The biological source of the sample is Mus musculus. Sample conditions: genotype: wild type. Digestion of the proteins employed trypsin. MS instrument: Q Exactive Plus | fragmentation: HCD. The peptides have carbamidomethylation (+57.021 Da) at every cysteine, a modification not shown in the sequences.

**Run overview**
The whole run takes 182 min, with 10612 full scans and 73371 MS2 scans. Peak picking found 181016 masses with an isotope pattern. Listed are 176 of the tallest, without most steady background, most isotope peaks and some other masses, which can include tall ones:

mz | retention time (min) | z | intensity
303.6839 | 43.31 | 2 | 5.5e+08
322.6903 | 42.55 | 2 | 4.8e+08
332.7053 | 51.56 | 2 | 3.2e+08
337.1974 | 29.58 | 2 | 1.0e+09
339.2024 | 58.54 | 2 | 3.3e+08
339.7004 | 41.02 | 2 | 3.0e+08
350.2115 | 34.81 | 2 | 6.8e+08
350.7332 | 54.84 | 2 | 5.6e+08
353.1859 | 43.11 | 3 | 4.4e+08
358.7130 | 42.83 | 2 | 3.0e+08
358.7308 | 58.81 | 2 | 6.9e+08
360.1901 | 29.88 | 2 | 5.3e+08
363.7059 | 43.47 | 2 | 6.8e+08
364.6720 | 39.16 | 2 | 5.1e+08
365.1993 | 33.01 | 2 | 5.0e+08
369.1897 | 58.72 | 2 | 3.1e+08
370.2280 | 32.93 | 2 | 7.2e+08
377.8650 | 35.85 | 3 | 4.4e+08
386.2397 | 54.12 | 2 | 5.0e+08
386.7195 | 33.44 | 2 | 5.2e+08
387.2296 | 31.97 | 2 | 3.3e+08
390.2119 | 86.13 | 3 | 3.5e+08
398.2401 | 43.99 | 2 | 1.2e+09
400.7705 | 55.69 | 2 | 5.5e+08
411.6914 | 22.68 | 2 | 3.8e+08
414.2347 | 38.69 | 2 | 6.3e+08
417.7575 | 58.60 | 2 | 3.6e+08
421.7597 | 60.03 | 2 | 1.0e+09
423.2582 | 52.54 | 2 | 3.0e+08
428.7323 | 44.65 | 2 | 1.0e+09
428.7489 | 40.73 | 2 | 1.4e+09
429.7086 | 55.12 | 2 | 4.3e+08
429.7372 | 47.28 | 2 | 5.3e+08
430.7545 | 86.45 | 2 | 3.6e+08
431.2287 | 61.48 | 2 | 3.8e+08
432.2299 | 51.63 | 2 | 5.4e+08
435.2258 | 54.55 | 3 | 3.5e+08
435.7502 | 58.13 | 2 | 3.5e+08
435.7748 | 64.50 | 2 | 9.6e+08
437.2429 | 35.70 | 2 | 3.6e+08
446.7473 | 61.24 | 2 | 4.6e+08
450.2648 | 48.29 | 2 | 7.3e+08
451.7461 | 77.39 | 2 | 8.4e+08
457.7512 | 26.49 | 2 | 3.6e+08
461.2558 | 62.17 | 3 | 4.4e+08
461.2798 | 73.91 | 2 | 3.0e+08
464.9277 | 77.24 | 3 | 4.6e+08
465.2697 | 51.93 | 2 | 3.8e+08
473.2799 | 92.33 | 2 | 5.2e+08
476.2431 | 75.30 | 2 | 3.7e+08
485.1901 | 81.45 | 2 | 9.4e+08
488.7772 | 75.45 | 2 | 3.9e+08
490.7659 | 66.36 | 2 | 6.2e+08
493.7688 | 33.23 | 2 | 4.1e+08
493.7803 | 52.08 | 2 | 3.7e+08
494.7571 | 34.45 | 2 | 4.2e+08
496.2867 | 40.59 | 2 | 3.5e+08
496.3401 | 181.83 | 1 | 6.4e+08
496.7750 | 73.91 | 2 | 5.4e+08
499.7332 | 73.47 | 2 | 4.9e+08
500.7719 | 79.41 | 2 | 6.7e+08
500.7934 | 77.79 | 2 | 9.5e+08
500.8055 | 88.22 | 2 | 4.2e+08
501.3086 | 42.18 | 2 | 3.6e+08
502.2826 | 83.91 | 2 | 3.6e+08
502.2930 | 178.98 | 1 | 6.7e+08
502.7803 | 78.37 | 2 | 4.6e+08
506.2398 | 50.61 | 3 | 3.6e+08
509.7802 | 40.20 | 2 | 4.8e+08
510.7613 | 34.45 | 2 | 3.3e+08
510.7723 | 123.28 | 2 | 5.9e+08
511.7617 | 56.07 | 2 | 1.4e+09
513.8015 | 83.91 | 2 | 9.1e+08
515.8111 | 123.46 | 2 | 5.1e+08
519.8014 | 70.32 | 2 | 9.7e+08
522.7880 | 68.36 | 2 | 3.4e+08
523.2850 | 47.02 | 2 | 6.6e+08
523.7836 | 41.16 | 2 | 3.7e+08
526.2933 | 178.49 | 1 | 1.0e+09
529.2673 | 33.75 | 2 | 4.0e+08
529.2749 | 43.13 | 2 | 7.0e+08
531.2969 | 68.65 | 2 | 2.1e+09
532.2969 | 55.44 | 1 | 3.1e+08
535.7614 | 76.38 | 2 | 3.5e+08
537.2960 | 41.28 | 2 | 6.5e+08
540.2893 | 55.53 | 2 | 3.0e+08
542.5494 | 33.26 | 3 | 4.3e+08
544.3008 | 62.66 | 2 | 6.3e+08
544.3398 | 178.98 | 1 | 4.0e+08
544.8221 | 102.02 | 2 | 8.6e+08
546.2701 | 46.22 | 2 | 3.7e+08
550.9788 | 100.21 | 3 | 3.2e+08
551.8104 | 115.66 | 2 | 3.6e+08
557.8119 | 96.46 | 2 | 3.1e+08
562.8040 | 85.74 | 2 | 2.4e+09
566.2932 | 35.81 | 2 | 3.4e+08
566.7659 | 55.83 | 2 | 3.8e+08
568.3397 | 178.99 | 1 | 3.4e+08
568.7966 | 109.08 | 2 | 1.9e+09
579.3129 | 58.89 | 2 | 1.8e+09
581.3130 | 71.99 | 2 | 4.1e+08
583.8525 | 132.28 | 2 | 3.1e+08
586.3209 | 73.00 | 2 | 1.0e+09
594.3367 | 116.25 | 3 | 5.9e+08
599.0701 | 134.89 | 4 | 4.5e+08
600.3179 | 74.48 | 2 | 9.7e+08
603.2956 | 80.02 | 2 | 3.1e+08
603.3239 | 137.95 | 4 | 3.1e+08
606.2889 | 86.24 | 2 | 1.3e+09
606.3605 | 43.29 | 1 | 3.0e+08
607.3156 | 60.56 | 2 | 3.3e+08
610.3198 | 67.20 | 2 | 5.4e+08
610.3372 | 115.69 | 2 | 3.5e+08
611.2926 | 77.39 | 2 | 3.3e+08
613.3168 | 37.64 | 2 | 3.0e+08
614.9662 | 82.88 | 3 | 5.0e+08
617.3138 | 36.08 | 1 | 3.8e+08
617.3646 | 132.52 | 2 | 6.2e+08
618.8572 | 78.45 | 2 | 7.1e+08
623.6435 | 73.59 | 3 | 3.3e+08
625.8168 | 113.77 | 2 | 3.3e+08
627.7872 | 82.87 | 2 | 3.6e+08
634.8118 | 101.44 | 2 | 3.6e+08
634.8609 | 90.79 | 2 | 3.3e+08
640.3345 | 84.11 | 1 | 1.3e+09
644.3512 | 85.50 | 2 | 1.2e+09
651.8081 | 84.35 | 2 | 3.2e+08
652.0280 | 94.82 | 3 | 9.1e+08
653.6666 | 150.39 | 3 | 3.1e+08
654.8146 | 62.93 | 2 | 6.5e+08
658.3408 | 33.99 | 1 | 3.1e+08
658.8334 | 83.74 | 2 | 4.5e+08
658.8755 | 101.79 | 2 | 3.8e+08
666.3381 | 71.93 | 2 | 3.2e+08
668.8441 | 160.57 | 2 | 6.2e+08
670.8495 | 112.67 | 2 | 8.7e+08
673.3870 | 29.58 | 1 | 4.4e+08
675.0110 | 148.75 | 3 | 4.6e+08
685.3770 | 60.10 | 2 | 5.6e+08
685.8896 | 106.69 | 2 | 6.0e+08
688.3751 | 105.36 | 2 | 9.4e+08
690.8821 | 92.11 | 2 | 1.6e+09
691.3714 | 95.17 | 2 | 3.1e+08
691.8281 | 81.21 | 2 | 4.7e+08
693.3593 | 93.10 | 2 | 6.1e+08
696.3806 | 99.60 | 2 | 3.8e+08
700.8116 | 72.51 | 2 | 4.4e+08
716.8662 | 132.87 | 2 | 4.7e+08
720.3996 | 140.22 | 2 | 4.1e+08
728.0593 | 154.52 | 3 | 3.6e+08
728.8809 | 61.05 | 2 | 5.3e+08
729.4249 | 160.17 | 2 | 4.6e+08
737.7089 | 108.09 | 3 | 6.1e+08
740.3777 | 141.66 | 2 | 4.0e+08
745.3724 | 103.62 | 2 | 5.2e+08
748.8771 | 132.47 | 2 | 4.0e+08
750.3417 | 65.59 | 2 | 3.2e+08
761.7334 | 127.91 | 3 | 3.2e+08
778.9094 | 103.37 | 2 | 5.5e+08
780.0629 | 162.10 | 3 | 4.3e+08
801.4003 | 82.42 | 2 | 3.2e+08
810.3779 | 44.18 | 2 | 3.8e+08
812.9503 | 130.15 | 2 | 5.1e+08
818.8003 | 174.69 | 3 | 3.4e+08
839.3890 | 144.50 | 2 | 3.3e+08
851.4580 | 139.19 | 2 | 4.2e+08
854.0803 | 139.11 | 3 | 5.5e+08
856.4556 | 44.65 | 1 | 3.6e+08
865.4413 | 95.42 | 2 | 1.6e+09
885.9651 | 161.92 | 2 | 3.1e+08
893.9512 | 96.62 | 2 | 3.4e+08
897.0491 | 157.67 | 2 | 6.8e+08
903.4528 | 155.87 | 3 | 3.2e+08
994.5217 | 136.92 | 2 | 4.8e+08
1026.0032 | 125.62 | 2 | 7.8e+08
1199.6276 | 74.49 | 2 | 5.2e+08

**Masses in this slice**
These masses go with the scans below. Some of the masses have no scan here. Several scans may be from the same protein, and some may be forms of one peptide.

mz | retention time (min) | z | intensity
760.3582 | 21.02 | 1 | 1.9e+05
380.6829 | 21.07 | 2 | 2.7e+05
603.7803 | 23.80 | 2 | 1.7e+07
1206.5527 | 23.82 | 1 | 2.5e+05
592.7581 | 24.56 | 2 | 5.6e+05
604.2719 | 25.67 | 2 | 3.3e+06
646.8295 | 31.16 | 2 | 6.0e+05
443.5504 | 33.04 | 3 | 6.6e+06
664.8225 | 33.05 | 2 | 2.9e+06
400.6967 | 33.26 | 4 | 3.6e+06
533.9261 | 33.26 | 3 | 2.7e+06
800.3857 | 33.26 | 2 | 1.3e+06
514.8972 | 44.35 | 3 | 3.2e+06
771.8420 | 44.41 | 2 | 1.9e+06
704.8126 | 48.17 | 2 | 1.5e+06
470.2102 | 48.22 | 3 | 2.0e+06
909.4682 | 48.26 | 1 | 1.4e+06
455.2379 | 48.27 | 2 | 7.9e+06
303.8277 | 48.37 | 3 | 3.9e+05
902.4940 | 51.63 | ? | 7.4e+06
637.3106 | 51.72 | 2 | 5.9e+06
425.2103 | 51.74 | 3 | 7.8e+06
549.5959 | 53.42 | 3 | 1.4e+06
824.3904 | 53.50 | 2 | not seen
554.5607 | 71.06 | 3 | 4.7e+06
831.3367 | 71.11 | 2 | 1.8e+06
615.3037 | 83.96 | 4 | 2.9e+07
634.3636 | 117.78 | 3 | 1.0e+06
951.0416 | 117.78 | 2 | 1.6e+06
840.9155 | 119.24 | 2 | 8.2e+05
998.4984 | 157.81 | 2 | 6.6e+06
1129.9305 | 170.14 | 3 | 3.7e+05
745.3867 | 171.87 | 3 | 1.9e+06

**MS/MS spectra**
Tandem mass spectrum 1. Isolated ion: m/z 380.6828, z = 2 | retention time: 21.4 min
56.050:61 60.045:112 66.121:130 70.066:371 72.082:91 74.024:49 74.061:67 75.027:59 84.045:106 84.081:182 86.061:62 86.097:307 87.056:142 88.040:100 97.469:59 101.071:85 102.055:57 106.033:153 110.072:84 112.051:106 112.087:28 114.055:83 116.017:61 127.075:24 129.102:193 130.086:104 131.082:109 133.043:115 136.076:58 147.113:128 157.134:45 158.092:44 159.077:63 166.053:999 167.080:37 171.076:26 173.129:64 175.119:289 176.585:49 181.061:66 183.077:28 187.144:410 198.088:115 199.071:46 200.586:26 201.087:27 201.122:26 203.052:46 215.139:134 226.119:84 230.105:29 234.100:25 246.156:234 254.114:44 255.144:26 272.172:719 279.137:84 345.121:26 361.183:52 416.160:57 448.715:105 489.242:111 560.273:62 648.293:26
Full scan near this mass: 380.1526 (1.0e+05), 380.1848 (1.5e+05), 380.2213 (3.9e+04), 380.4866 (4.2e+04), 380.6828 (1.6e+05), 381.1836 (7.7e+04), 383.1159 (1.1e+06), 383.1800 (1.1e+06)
Marked peaks: 175.119: y1 +R, 246.156: y2 +A, 361.183: y3 +D, 489.242: y4 +Q, 114.055: b1 +(ac)-A, 201.087: b2 +S, 158.092: y1-NH3, 183.077: b2-H2O, 254.114: b3-H2O, 86.061: a1, 60.045: Imm-S, 84.045: Imm-Q-NH3, 88.040: Imm-D, 101.071: Imm-Q, 112.087: Imm-R-NH3
Proposed peptides: {"(ac)-ASAQDAR": "highly likely"}
Source protein: Ras-related protein Rab-3C (Rab3c, P62823)

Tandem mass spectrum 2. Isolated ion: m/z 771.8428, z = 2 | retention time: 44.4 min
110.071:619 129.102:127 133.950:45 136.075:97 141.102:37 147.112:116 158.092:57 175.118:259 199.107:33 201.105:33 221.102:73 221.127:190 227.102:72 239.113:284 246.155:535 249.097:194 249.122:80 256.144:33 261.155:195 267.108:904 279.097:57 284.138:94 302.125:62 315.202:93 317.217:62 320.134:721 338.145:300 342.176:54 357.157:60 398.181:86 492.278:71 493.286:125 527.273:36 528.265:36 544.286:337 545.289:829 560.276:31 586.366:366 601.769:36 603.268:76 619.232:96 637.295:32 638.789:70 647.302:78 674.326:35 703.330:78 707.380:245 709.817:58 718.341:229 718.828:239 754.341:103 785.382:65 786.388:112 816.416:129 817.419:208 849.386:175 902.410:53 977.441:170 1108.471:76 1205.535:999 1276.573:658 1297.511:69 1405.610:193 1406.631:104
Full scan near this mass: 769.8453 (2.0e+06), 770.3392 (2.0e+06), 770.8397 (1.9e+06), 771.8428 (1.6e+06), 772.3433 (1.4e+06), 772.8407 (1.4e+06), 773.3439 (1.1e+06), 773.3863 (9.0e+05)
Marked peaks: 175.118: y1 +R, 246.155: y2 +A, 560.276: y5 +AQD, 647.302: y6 +S, 718.341: y7 +A, 849.386: y8 +M, 977.441: y9 +Q, 1108.471: y10 +M, 1205.535: y11 +P, 603.268: y11^2, 1276.573: y12 +A, 638.789: y12^2, 1405.610: y13 +E, 267.108: b2 +HE, 338.145: b3 +A, 1297.511: b12, 158.092: y1-NH3, 249.097: b2-H2O, 320.134: b3-H2O, 239.113: a2, 357.157: int. PMQ, 110.071: Imm-H
Proposed peptides: {"HEAPMQMASAQDAR": "almost certain"}
Source protein: Ras-related protein Rab-3C (Rab3c, P62823)

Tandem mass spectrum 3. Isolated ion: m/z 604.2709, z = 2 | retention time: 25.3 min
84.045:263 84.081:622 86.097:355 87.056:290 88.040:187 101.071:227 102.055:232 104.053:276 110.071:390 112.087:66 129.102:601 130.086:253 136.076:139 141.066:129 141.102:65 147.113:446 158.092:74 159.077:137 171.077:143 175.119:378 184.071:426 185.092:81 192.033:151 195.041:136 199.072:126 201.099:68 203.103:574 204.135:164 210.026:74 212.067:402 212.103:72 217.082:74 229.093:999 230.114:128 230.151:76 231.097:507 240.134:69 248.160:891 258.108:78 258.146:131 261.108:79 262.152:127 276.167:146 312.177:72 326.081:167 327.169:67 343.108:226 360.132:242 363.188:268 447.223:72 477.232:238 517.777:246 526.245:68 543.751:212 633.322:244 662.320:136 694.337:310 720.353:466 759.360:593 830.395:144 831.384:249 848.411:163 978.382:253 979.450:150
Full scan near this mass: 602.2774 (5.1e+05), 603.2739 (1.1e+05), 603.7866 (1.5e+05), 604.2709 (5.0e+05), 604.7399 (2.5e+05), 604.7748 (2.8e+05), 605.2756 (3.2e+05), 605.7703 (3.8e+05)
Marked peaks: 147.113: y1 +K, 248.160: y2 +T, 363.188: y3 +N(deam), 477.232: y4 +N, 633.322: y6 +GV, 720.353: y7 +S, 848.411: y8 +Q, 979.450: y9 +M, 229.093: b2 +NN, 360.132: b3 +M, 129.102: y1-H2O, 130.086: y1-NH3, 230.151: y2-H2O, 830.395: y8-H2O, 831.384: y8-NH3, 212.067: b2-NH3, 343.108: b3-NH3, 87.056: a1, 201.099: a2, 84.045: Imm-Q-NH3, 84.081: Imm-K-NH3, 101.071: Imm-Q, 104.053: Imm-M
Proposed peptides: {"NNMQSGVNN(deam)TK": "almost certain"}
Source protein: NADH dehydrogenase [ubiquinone] iron-sulfur protein 4, mitochondrial (Ndufs4, Q9CXZ1)

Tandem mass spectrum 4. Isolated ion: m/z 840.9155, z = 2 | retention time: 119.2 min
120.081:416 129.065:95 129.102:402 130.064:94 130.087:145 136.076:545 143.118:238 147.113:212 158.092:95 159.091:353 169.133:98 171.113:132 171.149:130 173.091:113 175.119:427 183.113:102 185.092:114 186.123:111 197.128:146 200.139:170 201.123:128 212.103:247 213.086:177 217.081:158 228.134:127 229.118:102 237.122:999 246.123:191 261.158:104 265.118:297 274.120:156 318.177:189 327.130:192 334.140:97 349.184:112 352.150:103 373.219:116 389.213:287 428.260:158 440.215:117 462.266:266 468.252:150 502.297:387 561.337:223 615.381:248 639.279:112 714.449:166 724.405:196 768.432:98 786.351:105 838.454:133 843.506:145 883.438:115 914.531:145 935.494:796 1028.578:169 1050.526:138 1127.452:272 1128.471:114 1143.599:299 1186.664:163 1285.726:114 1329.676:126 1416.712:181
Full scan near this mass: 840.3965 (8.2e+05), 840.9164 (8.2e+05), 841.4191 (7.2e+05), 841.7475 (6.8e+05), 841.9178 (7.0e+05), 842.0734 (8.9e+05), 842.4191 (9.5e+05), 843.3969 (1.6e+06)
Marked peaks: 147.113: y1 +K, 261.158: y2 +N, 318.177: y3 +G, 389.213: y4 +A, 502.297: y5 +L, 615.381: y6 +I, 714.449: y7 +V, 914.531: y9 +AQ(deam), 1028.578: y10 +N, 1143.599: y11 +D, 1329.676: y12 +W, 1416.712: y13 +S, 265.118: b2 +TY, 352.150: b3 +S, 129.102: y1-H2O, 130.087: y1-NH3, 334.140: b3-H2O, 237.122: a2, 136.076: Imm-Y, 159.091: Imm-W
Proposed peptides: {"TYSWDNAQ(deam)VILAGNK": "almost certain"}
Source protein: Ras-related protein Rab-3C (Rab3c, P62823)

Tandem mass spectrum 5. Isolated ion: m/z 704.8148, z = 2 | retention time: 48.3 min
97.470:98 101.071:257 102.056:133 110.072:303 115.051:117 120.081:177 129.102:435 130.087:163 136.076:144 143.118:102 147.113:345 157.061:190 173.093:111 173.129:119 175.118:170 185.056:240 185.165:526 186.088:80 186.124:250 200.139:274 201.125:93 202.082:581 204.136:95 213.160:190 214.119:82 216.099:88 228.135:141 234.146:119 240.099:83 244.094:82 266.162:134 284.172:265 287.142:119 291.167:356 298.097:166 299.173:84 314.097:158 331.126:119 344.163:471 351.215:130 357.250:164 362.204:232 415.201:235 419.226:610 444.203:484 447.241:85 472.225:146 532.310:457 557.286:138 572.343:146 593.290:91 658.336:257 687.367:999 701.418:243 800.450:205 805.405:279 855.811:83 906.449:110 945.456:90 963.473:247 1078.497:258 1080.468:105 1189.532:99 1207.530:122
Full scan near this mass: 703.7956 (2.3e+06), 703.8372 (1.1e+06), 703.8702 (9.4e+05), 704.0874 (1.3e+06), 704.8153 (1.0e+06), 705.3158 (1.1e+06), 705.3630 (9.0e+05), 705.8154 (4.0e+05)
Marked peaks: 147.113: y1 +K, 284.172: y2 +H, 444.203: y3 +C, 557.286: y4 +I, 658.336: y5 +T, 805.405: y6 +F, 906.449: y7 +T, 963.473: y8 +G, 1078.497: y9 +D, 1207.530: y10 +E, 202.082: b2 +SN, 331.126: b3 +E, 129.102: y1-H2O, 130.087: y1-NH3, 266.162: y2-H2O, 945.456: y8-H2O, 1189.532: y10-H2O, 185.056: b2-NH3, 314.097: b3-NH3, 102.056: Imm-E, 110.072: Imm-H, 120.081: Imm-F
Proposed peptides: {"SNEDGTFTICHK": "almost certain"}
Source protein: Copine-5 (Cpne5, Q8JZW4) (or a close relative)

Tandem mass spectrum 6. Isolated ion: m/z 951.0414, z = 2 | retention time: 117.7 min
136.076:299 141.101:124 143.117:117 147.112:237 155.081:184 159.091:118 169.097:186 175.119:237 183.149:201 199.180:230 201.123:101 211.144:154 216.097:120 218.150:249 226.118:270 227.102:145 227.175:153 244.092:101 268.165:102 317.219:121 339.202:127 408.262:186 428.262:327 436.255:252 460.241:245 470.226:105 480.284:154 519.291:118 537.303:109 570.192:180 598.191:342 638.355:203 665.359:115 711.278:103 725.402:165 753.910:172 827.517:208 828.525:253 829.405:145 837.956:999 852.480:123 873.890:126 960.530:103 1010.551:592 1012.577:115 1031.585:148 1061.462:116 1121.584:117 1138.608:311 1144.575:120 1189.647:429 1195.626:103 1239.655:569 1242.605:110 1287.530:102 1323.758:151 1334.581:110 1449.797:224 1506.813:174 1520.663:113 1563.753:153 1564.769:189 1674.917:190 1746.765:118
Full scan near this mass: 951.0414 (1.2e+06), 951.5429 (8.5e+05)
Marked peaks: 147.112: y1 +K, 218.150: y2 +A, 317.219: y3 +V, 480.284: y4 +Y, 638.355: y6 +SA, 852.480: y8 +TI, 1010.551: y10 +GT, 1138.608: y11 +Q, 1239.655: y12 +T, 1449.797: y14 +PI, 725.402: y14^2, 1506.813: y15 +G, 753.910: y15^2, 1674.917: y17 +PA, 837.956: y17^2, 227.175: b2 +LI, 201.123: y2-NH3, 1121.584: y11-NH3, 1031.585: b11-H2O, 199.180: a2, 141.101: int. PA-CO, 155.081: int. GP, 169.097: int. PA, 183.149: int. IP-CO, 211.144: int. IP, 226.118: int. PAG, 268.165: int. GPI, 339.202: int. IPAG, 436.255: int. PAGPI, 537.303: int. PAGPIT, 136.076: Imm-Y
Proposed peptides: {"LIPAGPITQGTTISAYVAK": "almost certain"}
Source protein: cAMP and cAMP-inhibited cGMP 3',5'-cyclic phosphodiesterase 10A (Pde10a, Q8CA95)

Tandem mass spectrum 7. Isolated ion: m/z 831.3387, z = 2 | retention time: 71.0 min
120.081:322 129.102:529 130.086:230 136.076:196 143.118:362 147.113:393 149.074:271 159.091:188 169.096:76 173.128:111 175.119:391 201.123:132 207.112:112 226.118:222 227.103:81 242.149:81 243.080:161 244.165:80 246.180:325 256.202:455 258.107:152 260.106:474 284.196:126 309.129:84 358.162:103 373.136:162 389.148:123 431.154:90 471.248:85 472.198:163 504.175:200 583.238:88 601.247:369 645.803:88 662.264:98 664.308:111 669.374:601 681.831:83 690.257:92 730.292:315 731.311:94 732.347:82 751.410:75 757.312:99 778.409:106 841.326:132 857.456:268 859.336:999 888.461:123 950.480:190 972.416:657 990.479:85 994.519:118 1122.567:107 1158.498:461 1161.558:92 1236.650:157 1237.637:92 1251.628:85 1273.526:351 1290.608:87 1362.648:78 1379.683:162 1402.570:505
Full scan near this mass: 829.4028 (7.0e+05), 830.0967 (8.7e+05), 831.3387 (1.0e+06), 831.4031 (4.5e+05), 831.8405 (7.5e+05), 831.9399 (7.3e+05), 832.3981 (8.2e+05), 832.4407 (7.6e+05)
Marked peaks: 175.119: y1 +R, 601.247: y4 +ECH, 730.292: y5 +E, 859.336: y6 +E, 972.416: y7 +I, 1158.498: y8 +W, 1273.526: y9 +D, 1402.570: y10 +E, 260.106: b2 +MQ, 389.148: b3 +E, 504.175: b4 +D, 690.257: b5 +W, 583.238: y4-H2O, 841.326: y6-H2O, 243.080: b2-NH3, 662.264: a5, 258.107: int. QE, 373.136: int. QED, 431.154: int. EDW, 159.091: Imm-W
Proposed peptides: {"MQEDWIEEECHR": "almost certain"}
Source protein: Syntaphilin (Snph, Q80U23)

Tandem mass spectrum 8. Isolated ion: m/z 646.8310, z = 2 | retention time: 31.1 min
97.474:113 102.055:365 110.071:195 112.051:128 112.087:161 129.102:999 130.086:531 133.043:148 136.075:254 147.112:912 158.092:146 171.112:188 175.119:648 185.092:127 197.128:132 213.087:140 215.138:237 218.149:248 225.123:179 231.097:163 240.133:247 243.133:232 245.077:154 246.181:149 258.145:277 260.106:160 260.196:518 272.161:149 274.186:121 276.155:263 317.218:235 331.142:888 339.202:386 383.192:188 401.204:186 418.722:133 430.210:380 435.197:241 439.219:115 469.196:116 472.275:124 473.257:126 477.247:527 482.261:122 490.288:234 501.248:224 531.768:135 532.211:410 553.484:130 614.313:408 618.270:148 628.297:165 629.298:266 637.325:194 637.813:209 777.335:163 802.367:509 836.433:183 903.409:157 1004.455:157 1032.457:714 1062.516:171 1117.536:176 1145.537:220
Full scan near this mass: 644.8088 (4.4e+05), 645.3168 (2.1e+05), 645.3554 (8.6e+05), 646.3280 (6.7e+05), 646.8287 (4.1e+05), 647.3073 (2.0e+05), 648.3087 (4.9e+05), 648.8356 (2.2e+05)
Marked peaks: 147.112: y1 +K, 260.196: y2 +L, 490.288: y4 +TE, 802.367: b8, 903.409: b9 +T, 1032.457: b10 +E, 1145.537: b11 +L, 129.102: y1-H2O, 130.086: y1-NH3, 472.275: y4-H2O, 473.257: y4-NH3, 1117.536: y11-H2O, 1004.455: a10, 637.325: p-H2O^2, 637.813: p-NH3^2, 102.055: Imm-E, 112.087: Imm-R-NH3
Proposed peptides: {"RSPTSTGDTELK selected as M+1": "more likely than not"}
Source protein: MAP/microtubule affinity-regulating kinase 4 (Mark4, Q8CIP4), if the peptide is right

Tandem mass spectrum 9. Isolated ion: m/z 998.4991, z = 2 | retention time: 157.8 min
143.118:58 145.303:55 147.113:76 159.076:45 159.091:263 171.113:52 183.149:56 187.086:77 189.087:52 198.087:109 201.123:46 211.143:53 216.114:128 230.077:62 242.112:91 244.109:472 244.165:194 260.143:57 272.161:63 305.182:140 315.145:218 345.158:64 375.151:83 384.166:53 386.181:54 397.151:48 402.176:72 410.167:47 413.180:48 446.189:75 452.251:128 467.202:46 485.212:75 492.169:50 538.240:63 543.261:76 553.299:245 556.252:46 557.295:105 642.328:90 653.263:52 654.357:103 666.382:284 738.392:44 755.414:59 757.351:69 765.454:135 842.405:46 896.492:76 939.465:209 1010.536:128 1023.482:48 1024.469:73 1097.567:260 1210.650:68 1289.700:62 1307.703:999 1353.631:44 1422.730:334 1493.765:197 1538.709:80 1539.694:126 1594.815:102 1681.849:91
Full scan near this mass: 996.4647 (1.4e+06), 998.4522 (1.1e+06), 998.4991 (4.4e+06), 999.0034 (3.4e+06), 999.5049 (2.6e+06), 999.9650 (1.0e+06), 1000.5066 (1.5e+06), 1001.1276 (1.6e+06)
Marked peaks: 147.113: y1 +K, 305.182: y3 +SA, 452.251: y4 +F, 553.299: y5 +T, 666.382: y6 +L, 765.454: y7 +V, 896.492: y8 +M, 1010.536: y9 +N, 1097.567: y10 +S, 1210.650: y11 +L, 1307.703: y12 +P, 654.357: y12^2, 1422.730: y13 +D, 1493.765: y14 +A, 1594.815: y15 +T, 1681.849: y16 +S, 244.109: b2 +GW, 315.145: b3 +A, 402.176: b4 +S, 201.123: y2-NH3, 1289.700: y12-H2O, 384.166: b4-H2O, 485.212: b5-H2O, 556.252: b6-H2O, 216.114: a2, 159.076: int. AS, 183.149: int. PL-CO, 189.087: int. ST, 211.143: int. PL, 345.158: int. WAS, 375.151: int. STAD, 543.261: int. PLSNM, 642.328: int. PLSNMV, 159.091: Imm-W
Proposed peptides: {"GWASTADPLSNMVLTFSAK": "almost certain"}
Source protein: NADH dehydrogenase [ubiquinone] iron-sulfur protein 4, mitochondrial (Ndufs4, Q9CXZ1)

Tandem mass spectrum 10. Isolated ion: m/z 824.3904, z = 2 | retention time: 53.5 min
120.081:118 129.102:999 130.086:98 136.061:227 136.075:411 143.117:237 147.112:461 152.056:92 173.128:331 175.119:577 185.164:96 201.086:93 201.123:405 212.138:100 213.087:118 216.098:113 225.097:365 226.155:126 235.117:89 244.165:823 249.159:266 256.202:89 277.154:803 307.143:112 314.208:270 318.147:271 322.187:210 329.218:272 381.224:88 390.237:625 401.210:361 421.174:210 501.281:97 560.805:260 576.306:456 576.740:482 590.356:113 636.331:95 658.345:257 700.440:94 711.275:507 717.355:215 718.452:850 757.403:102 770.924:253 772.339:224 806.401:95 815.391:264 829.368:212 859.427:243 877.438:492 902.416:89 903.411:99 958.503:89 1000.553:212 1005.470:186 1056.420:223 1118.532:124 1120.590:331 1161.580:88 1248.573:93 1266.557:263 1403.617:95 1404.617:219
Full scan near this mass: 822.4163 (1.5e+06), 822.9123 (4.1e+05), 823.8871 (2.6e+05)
Marked peaks: 147.112: y1 +K, 244.165: y2 +P, 381.224: y3 +H, 1000.553: y10, 225.097: b2 +HS, 1056.420: b10, 1266.557: b12 +PL, 1403.617: b13 +H, 129.102: y1-H2O, 130.086: y1-NH3, 226.155: y2-H2O, 120.081: Imm-F, 1404.617: b13 isotope
Proposed peptides: {"HSDFCGPSPAPLHPK selected as M+1": "highly likely"}
Source protein: MAP/microtubule affinity-regulating kinase 4 (Mark4, Q8CIP4)

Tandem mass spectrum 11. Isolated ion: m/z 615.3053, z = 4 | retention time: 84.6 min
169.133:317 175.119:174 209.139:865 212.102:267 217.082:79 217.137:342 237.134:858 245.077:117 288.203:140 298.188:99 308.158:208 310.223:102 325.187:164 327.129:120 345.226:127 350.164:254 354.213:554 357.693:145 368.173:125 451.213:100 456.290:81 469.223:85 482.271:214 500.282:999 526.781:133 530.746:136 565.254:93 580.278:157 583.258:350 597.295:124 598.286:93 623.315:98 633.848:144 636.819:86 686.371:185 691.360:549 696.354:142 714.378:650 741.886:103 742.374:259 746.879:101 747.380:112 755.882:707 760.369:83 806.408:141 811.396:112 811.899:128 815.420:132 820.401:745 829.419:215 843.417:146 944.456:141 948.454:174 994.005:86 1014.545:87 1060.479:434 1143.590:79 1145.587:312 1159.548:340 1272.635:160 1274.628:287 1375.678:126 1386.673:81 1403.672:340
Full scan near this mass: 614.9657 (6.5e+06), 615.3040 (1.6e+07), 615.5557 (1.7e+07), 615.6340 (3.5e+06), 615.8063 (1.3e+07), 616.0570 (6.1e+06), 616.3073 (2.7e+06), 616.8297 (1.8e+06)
Marked peaks: 815.420: y6, 1159.548: y9 +NET, 580.278: y9^2, 1272.635: y10 +L, 636.819: y10^2, 714.378: b6, 325.187: b3-H2O, 696.354: b6-H2O, 811.396: b7-NH3
Proposed peptides: {"QITELENGGEILNETRSFDYK selected as M+2": "about even"}
Source protein: Glutamyl-tRNA(Gln) amidotransferase subunit B, mitochondrial (Gatb, Q99JT1), if the peptide is right

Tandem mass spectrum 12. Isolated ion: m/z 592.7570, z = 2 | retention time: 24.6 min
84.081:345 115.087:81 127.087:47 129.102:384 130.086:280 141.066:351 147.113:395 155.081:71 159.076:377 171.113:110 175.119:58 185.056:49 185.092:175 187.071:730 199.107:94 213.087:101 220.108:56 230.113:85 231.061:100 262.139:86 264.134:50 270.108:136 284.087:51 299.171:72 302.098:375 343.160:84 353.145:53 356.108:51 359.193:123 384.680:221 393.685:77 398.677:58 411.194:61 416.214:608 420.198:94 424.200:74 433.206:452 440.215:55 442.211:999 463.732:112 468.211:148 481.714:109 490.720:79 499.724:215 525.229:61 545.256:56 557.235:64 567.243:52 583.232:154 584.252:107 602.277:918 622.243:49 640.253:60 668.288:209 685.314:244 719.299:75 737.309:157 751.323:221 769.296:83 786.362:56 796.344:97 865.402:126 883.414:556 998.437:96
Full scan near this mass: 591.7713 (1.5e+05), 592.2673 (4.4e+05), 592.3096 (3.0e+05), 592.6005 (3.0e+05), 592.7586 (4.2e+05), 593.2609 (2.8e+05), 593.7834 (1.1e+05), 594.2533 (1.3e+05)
Marked peaks: 147.113: y1 +K, 262.139: y2 +D, 359.193: b4, 737.309: b7 +CSM, 129.102: y1-H2O, 130.086: y1-NH3, 719.299: b7-H2O, 584.252: p-NH3^2, 84.081: Imm-K-NH3
Proposed peptides: {"SGLTCSMWDK": "highly likely"}
Source protein: Hepatocyte growth factor (Hgf, Q08048)

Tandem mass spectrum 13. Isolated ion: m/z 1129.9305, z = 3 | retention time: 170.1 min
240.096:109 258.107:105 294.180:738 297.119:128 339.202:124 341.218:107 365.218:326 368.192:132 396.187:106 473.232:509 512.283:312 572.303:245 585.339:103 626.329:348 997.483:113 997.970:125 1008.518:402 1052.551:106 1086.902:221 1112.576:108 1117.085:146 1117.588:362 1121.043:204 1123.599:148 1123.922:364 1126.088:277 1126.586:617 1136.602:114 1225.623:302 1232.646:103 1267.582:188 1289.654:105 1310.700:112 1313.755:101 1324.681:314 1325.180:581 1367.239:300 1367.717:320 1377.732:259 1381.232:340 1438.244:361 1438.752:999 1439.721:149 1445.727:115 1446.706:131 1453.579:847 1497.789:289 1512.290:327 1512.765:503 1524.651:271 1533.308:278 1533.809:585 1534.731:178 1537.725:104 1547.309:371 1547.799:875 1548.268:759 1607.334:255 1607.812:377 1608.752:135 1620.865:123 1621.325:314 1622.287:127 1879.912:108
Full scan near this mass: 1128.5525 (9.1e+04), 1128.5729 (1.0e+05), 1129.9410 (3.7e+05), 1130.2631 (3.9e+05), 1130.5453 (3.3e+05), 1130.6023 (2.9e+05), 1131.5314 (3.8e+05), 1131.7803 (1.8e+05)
Marked peaks: 294.180: y2 +FK, 365.218: y3 +A, 512.283: y4 +F, 626.329: y5 +N, 1136.602: y10, 1086.902: y28^3, 258.107: b2 +EQ, 1126.586: b19^2, 1225.623: b21^2 +PT, 1289.654: b22^2 +Q, 1325.180: b23^2 +A, 1438.752: b25^2 +LN, 1512.290: b26^2 +F, 1547.799: b27^2 +A, 1621.325: b28^2 +F, 1620.865: y28-H2O^2, 240.096: b2-H2O, 297.119: b3-H2O, 396.187: b4-H2O, 1117.588: b19-H2O^2, 1123.922: p-H2O^3
Proposed peptides: {"EQGVLSFWRGNLAN(deam)VIRYFPTQALNFAFK": "less likely", "EQGVLSFWRGNLANVIRYFPTQALNFAFK selected as M+1": "less likely", "EQGVLSFWRGN(deam)LANVIRYFPTQALNFAFK": "less likely"}
Source protein: ADP/ATP translocase 2 (Slc25a5, P51881), if the peptide is right

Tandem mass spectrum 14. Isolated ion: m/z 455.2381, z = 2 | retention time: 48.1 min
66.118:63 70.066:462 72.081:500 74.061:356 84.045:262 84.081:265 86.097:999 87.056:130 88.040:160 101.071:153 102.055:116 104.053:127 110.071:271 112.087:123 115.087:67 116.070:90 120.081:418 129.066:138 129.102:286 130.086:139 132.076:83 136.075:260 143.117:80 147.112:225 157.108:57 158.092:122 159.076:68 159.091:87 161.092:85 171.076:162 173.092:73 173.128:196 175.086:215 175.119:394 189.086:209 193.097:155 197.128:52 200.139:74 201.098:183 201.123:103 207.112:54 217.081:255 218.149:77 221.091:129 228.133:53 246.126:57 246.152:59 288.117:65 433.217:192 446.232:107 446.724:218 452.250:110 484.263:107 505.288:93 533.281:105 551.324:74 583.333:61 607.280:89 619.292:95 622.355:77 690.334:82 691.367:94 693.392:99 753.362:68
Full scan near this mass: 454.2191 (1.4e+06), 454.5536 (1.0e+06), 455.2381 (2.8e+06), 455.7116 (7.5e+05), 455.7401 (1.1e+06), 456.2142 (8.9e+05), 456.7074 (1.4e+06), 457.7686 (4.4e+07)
Marked peaks: 147.112: y1 +K, 218.149: y2 +A, 452.250: y4 +SF, 622.355: y6 +AV, 693.392: y7 +A, 217.081: b2 +TD, 288.117: b3 +A, 129.102: y1-H2O, 130.086: y1-NH3, 200.139: y2-H2O, 201.123: y2-NH3, 74.061: a1, 189.086: a2, 446.232: p-H2O^2, 446.724: p-NH3^2, 72.081: Imm-V, 84.081: Imm-K-NH3, 88.040: Imm-D, 120.081: Imm-F
Proposed peptides: {"TDAAVSFAK": "almost certain"}
Source protein: ADP/ATP translocase 2 (Slc25a5, P51881)

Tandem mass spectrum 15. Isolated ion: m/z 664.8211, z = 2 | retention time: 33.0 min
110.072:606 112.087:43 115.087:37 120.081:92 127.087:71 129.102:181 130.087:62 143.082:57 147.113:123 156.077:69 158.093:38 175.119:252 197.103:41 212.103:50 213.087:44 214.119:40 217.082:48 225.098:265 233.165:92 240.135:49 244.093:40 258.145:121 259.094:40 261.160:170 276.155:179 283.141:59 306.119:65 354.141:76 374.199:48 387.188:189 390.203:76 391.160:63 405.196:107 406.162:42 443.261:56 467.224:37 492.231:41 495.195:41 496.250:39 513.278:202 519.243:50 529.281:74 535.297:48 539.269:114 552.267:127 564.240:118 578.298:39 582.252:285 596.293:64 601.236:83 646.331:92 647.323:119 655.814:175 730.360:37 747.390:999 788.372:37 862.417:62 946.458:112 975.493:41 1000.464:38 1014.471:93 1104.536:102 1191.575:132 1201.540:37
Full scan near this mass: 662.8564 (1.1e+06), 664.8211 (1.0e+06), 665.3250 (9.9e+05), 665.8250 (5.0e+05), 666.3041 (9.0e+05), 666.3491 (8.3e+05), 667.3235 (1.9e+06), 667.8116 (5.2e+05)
Marked peaks: 175.119: y1 +R, 513.278: y5, 747.390: y7 +PH, 374.199: y7^2, 862.417: y8 +D, 975.493: y9 +L, 1104.536: y10 +E, 1191.575: y11 +S, 596.293: y11^2, 225.098: b2 +HS, 354.141: b3 +E, 467.224: b4 +L, 582.252: b5 +D, 158.093: y1-NH3, 496.250: y5-NH3, 730.360: y7-NH3, 564.240: b5-H2O, 197.103: a2, 655.814: p-H2O^2, 213.087: int. DP, 217.082: int. SE, 110.072: Imm-H, 112.087: Imm-R-NH3
Proposed peptides: {"HSELDPHPSGPR": "almost certain"}
Source protein: Syntaphilin (Snph, Q80U23)

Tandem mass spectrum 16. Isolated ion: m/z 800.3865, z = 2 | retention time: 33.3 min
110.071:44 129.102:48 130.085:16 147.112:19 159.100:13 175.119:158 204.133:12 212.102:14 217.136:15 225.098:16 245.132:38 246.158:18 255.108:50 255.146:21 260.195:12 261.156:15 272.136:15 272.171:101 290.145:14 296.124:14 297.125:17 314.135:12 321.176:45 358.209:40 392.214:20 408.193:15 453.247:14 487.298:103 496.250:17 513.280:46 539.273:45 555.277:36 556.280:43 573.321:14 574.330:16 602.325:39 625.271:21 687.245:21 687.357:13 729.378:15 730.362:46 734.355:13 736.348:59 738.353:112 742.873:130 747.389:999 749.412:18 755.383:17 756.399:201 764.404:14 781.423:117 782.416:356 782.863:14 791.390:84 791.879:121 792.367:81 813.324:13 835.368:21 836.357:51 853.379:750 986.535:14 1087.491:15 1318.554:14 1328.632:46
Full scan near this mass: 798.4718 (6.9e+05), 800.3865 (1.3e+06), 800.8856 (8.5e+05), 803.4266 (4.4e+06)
Relative to scan 15, this peptide measures about 271.13 Da heavier. The peaks in common include scan 15's y1, y5 and y7. Moved by the same mass: scan 15's b3 to 625.271 (b5 here), b4 to 738.353 (b6 here), b5 to 853.379 (b7 here).
Marked peaks: 175.119: y1 +R, 272.171: y2 +P, 513.280: y5 +PSG, 747.389: y7 +PH, 1328.632: y12, 742.873: y13^2 +R, 272.136: b2 +DR, 625.271: b5 +HSE, 738.353: b6 +L, 853.379: b7 +D, 1087.491: b9 +PH, 255.146: y2-NH3, 496.250: y5-NH3, 729.378: y7-H2O, 730.362: y7-NH3, 734.355: y13-NH3^2, 255.108: b2-NH3, 835.368: b7-H2O, 836.357: b7-NH3, 791.879: p-NH3^2, 225.098: int. HS, 110.071: Imm-H
Proposed peptides: {"DRHSELDPHPSGPR": "almost certain"}
Source protein: Syntaphilin (Snph, Q80U23)

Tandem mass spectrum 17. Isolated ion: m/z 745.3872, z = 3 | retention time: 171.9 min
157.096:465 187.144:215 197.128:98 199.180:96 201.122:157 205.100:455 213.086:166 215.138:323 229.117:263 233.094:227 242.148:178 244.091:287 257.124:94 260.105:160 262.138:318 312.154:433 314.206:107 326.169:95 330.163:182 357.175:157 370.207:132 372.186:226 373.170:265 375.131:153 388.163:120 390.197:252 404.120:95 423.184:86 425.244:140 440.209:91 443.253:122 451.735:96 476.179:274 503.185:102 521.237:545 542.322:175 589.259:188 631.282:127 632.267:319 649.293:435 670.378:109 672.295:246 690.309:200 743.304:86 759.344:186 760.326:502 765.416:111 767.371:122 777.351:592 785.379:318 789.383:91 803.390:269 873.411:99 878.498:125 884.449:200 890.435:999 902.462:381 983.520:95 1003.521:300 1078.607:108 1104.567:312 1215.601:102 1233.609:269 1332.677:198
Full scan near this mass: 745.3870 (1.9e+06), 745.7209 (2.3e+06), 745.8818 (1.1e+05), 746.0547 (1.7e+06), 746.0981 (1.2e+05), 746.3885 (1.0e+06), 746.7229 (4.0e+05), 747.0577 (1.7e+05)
Marked peaks: 262.138: y2 +DK, 390.197: y3 +Q, 521.237: y4 +M, 649.293: y5 +Q, 777.351: y6 +Q, 890.435: y7 +L, 1003.521: y8 +L, 1104.567: y9 +T, 1233.609: y10 +E, 1332.677: y11 +V, 233.094: b2 +TM, 476.179: b4 +QD, 589.259: b5 +I, 690.309: b6 +T, 803.390: b7 +L, 902.462: b8 +V, 372.186: y3-H2O, 373.170: y3-NH3, 631.282: y5-H2O, 632.267: y5-NH3, 759.344: y6-H2O, 760.326: y6-NH3, 873.411: y7-NH3, 1215.601: y10-H2O, 672.295: b6-H2O, 785.379: b7-H2O, 884.449: b8-H2O, 983.520: b9-H2O, 205.100: a2, 187.144: int. IT-CO, 197.128: int. IT-H2O, 201.122: int. DI-CO, 215.138: int. IT, 229.117: int. DI, 242.148: int. LQ, 244.091: int. QD, 257.124: int. QQ, 260.105: int. MQ, 312.154: int. DIT-H2O, 314.206: int. TLV, 330.163: int. DIT, 357.175: int. QDI, 370.207: int. LQQ, 375.131: int. MQD, 388.163: int. QQM
Proposed peptides: {"TMQDITLVVETLLQQMQDK": "almost certain"}
Source protein: Heat shock factor-binding protein 1 (Hsbp1, Q9CQZ1)

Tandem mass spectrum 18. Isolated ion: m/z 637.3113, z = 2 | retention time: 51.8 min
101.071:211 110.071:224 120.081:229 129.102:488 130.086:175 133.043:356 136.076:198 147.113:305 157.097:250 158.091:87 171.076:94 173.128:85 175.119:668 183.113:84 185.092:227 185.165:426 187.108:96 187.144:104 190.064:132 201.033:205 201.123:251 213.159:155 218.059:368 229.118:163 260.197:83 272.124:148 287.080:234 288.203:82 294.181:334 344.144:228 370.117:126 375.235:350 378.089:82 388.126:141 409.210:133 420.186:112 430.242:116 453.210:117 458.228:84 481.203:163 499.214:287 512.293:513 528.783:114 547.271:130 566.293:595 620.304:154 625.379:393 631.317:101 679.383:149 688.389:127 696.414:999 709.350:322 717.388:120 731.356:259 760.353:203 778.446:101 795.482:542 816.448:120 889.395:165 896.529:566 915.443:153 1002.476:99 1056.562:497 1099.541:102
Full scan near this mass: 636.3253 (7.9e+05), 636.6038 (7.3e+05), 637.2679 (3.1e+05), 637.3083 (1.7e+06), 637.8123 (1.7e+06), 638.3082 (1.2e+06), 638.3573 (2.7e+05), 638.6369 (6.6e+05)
Marked peaks: 175.119: y1 +R, 288.203: y2 +I, 375.235: y3 +S, 512.293: y4 +H, 625.379: y5 +L, 696.414: y6 +A, 795.482: y7 +V, 896.529: y8 +T, 1056.562: y9 +C, 528.783: y9^2, 218.059: b2 +GC, 378.089: b3 +C, 158.091: y1-NH3, 679.383: y6-NH3, 190.064: a2, 110.071: Imm-H, 133.043: Imm-C(cam)
Proposed peptides: {"GCCTVALHSIR": "almost certain"}
Source protein: Syntaphilin (Snph, Q80U23)

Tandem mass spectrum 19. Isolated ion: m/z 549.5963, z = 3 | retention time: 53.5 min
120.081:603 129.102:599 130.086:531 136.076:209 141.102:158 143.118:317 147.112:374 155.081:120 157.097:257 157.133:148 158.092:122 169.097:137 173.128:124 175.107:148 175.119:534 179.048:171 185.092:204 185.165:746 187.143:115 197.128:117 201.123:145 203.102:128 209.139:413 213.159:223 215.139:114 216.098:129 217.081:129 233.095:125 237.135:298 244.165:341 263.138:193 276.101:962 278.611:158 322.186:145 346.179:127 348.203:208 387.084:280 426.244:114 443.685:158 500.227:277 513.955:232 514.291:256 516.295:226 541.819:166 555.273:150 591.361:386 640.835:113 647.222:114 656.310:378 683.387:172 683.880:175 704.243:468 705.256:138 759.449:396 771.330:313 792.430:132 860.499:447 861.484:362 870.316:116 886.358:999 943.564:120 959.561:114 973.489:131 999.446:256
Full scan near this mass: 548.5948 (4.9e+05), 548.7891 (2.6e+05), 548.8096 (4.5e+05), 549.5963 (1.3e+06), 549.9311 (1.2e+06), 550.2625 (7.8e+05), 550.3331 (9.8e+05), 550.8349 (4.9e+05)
Marked peaks: 147.112: y1 +K, 244.165: y2 +P, 591.361: y5 +PLH, 759.449: y7 +PA, 647.222: b5, 704.243: b6 +G, 129.102: y1-H2O, 130.086: y1-NH3, 870.316: b8-H2O, 120.081: Imm-F
Proposed peptides: {"HSDFCGPSPAPLHPK": "highly likely"}
Source protein: MAP/microtubule affinity-regulating kinase 4 (Mark4, Q8CIP4)

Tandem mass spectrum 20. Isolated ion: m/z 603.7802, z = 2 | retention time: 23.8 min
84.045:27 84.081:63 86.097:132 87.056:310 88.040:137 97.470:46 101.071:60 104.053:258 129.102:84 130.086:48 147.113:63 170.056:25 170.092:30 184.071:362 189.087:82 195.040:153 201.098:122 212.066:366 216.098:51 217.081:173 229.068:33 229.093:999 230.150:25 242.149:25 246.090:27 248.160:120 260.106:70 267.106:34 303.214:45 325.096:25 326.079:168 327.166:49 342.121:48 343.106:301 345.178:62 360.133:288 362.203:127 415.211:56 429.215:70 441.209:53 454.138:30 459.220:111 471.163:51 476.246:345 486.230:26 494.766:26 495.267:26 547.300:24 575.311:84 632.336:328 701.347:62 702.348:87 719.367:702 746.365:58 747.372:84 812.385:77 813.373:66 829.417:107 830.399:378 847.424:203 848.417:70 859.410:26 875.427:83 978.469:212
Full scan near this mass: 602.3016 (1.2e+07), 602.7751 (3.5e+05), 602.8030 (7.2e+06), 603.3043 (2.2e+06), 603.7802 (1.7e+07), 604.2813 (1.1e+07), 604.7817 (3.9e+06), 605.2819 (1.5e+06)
Compared with scan 3, this peptide measures about 0.98 Da lighter. The peaks in common include scan 3's b2, b3, y1 and y2. Shifted by that mass: that scan's y3 to 362.203, y4 to 476.246, y6 to 632.336, y7 to 719.367, y8 to 847.424.
Marked peaks: 147.113: y1 +K, 248.160: y2 +T, 362.203: y3 +N, 476.246: y4 +N, 575.311: y5 +V, 632.336: y6 +G, 719.367: y7 +S, 847.424: y8 +Q, 978.469: y9 +M, 229.093: b2 +NN, 360.133: b3 +M, 129.102: y1-H2O, 130.086: y1-NH3, 230.150: y2-H2O, 345.178: y3-NH3, 459.220: y4-NH3, 702.348: y7-NH3, 829.417: y8-H2O, 830.399: y8-NH3, 415.211: y8-H2O^2, 212.066: b2-NH3, 342.121: b3-H2O, 343.106: b3-NH3, 471.163: b4-NH3, 87.056: a1, 201.098: a2, 216.098: int. QS, 246.090: int. NM, 260.106: int. MQ, 84.045: Imm-Q-NH3, 84.081: Imm-K-NH3, 101.071: Imm-Q, 104.053: Imm-M
Proposed peptides: {"NNMQSGVNNTK": "almost certain"}
Source protein: NADH dehydrogenase [ubiquinone] iron-sulfur protein 4, mitochondrial (Ndufs4, Q9CXZ1)

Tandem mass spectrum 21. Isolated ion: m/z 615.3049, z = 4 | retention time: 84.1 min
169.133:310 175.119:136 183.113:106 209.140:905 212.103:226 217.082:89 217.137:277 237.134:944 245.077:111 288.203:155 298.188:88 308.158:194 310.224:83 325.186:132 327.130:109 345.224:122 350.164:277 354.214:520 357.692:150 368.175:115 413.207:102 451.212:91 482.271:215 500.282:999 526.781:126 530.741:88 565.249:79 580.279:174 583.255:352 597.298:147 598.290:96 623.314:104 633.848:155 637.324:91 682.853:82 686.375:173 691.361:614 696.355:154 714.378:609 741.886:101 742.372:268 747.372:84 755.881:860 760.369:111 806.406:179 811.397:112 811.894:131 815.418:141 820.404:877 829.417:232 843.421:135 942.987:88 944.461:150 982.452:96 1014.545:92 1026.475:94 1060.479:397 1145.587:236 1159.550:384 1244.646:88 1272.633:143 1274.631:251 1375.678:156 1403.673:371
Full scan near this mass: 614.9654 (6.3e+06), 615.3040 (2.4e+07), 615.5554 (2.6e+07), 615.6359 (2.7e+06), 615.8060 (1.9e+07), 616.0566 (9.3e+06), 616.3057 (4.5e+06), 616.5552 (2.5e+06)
Marked peaks: 815.418: y6, 1159.550: y9 +NET, 580.279: y9^2, 1272.633: y10 +L, 714.378: b6, 942.987: b17^2, 806.406: y14-NH3^2, 325.186: b3-H2O, 696.355: b6-H2O, 811.397: b7-NH3
Proposed peptides: {"QITELENGGEILNETRSFDYK selected as M+2": "more likely than not", "QITELEN(deam)GGEILNETRSFDYK selected as M+1": "less likely"}
Source protein: Glutamyl-tRNA(Gln) amidotransferase subunit B, mitochondrial (Gatb, Q99JT1), if the peptide is right

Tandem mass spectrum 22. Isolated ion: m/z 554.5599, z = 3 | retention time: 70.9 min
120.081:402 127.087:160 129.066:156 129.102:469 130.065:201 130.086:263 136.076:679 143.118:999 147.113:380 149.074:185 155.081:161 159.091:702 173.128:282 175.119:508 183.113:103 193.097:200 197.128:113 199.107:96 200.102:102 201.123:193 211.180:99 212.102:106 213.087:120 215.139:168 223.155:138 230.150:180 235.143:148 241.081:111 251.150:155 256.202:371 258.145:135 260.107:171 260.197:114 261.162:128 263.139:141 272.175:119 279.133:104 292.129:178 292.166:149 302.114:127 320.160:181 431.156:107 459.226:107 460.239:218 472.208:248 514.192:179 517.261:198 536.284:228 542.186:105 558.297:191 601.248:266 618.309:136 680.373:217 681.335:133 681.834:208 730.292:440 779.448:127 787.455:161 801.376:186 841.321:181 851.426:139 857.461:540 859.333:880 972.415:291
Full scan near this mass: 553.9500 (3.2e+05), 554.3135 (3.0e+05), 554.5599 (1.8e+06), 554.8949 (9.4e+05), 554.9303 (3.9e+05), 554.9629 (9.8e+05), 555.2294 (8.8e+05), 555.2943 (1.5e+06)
Same neutral mass as scan 7, at another charge and at about the same time. Recurring here: scan 7's b2, y1, y4, y5, y6 and y7.
Marked peaks: 175.119: y1 +R, 472.208: y3 +CH, 601.248: y4 +E, 730.292: y5 +E, 859.333: y6 +E, 972.415: y7 +I, 260.107: b2 +MQ, 841.321: y6-H2O, 431.156: int. EDW, 159.091: Imm-W
Proposed peptides: {"MQEDWIEEECHR": "almost certain"}
Source protein: Syntaphilin (Snph, Q80U23)

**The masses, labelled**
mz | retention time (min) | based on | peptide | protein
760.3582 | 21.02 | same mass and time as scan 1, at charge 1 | (ac)-ASAQDAR | Rab3c
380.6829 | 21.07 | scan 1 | (ac)-ASAQDAR | Rab3c
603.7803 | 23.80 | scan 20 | NNMQSGVNNTK | Ndufs4
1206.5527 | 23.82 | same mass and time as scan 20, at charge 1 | NNMQSGVNNTK | Ndufs4
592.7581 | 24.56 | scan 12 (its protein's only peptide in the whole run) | SGLTCSMWDK | Hgf (rests on one peptide)
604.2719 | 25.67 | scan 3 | NNMQSGVNN(deam)TK | Ndufs4
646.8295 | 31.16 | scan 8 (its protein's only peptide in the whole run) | RSPTSTGDTELK selected as M+1 (uncertain) | Mark4, if the peptide is right (rests on one peptide)
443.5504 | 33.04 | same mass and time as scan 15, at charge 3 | HSELDPHPSGPR | Snph
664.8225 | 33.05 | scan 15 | HSELDPHPSGPR | Snph
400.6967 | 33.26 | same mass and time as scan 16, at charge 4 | DRHSELDPHPSGPR | Snph
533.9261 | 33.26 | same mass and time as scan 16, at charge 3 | DRHSELDPHPSGPR | Snph
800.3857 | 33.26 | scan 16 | DRHSELDPHPSGPR | Snph
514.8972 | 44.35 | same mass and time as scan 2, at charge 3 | HEAPMQMASAQDAR | Rab3c
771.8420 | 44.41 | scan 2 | HEAPMQMASAQDAR | Rab3c
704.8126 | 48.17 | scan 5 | SNEDGTFTICHK | Cpne5 (or a close relative)
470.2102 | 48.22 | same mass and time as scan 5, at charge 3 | SNEDGTFTICHK | Cpne5 (or a close relative)
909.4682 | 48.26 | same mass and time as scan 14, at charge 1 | TDAAVSFAK | Slc25a5
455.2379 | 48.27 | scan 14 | TDAAVSFAK | Slc25a5
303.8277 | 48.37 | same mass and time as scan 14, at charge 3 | TDAAVSFAK | Slc25a5
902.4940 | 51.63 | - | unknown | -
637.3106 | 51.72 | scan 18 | GCCTVALHSIR | Snph
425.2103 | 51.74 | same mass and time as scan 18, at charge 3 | GCCTVALHSIR | Snph
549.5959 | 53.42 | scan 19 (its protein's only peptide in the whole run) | HSDFCGPSPAPLHPK | Mark4 (rests on one peptide)
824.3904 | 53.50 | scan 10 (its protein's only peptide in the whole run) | HSDFCGPSPAPLHPK selected as M+1 | Mark4 (rests on one peptide)
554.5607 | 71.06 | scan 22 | MQEDWIEEECHR | Snph
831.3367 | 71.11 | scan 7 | MQEDWIEEECHR | Snph
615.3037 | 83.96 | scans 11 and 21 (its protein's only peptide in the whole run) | QITELENGGEILNETRSFDYK selected as M+2 (uncertain) | Gatb, if the peptide is right (rests on one peptide)
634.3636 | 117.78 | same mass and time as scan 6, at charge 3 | LIPAGPITQGTTISAYVAK | Pde10a
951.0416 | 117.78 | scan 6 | LIPAGPITQGTTISAYVAK | Pde10a
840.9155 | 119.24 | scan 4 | TYSWDNAQ(deam)VILAGNK | Rab3c
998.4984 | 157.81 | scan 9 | GWASTADPLSNMVLTFSAK | Ndufs4
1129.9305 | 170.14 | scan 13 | EQGVLSFWRGNLAN(deam)VIRYFPTQALNFAFK (only a guess) | Slc25a5, if the peptide is right
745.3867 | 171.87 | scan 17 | TMQDITLVVETLLQQMQDK | Hsbp1

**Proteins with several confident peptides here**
- Scans 1, 2 and 4: 3 peptides of Ras-related protein Rab-3C (Rab3c, P62823). These scans cover residues 3-16 and 130-144 of its 227 residues.
- Scans 3, 9 and 20: 2 peptides of NADH dehydrogenase [ubiquinone] iron-sulfur protein 4, mitochondrial (Ndufs4, Q9CXZ1). These scans cover residues 85-95 and 113-131 of its 175 residues.
- Scans 7, 15, 16, 18 and 22: 4 peptides of Syntaphilin (Snph, Q80U23). These scans cover residues 117-128, 344-357 and 465-475 of its 495 residues.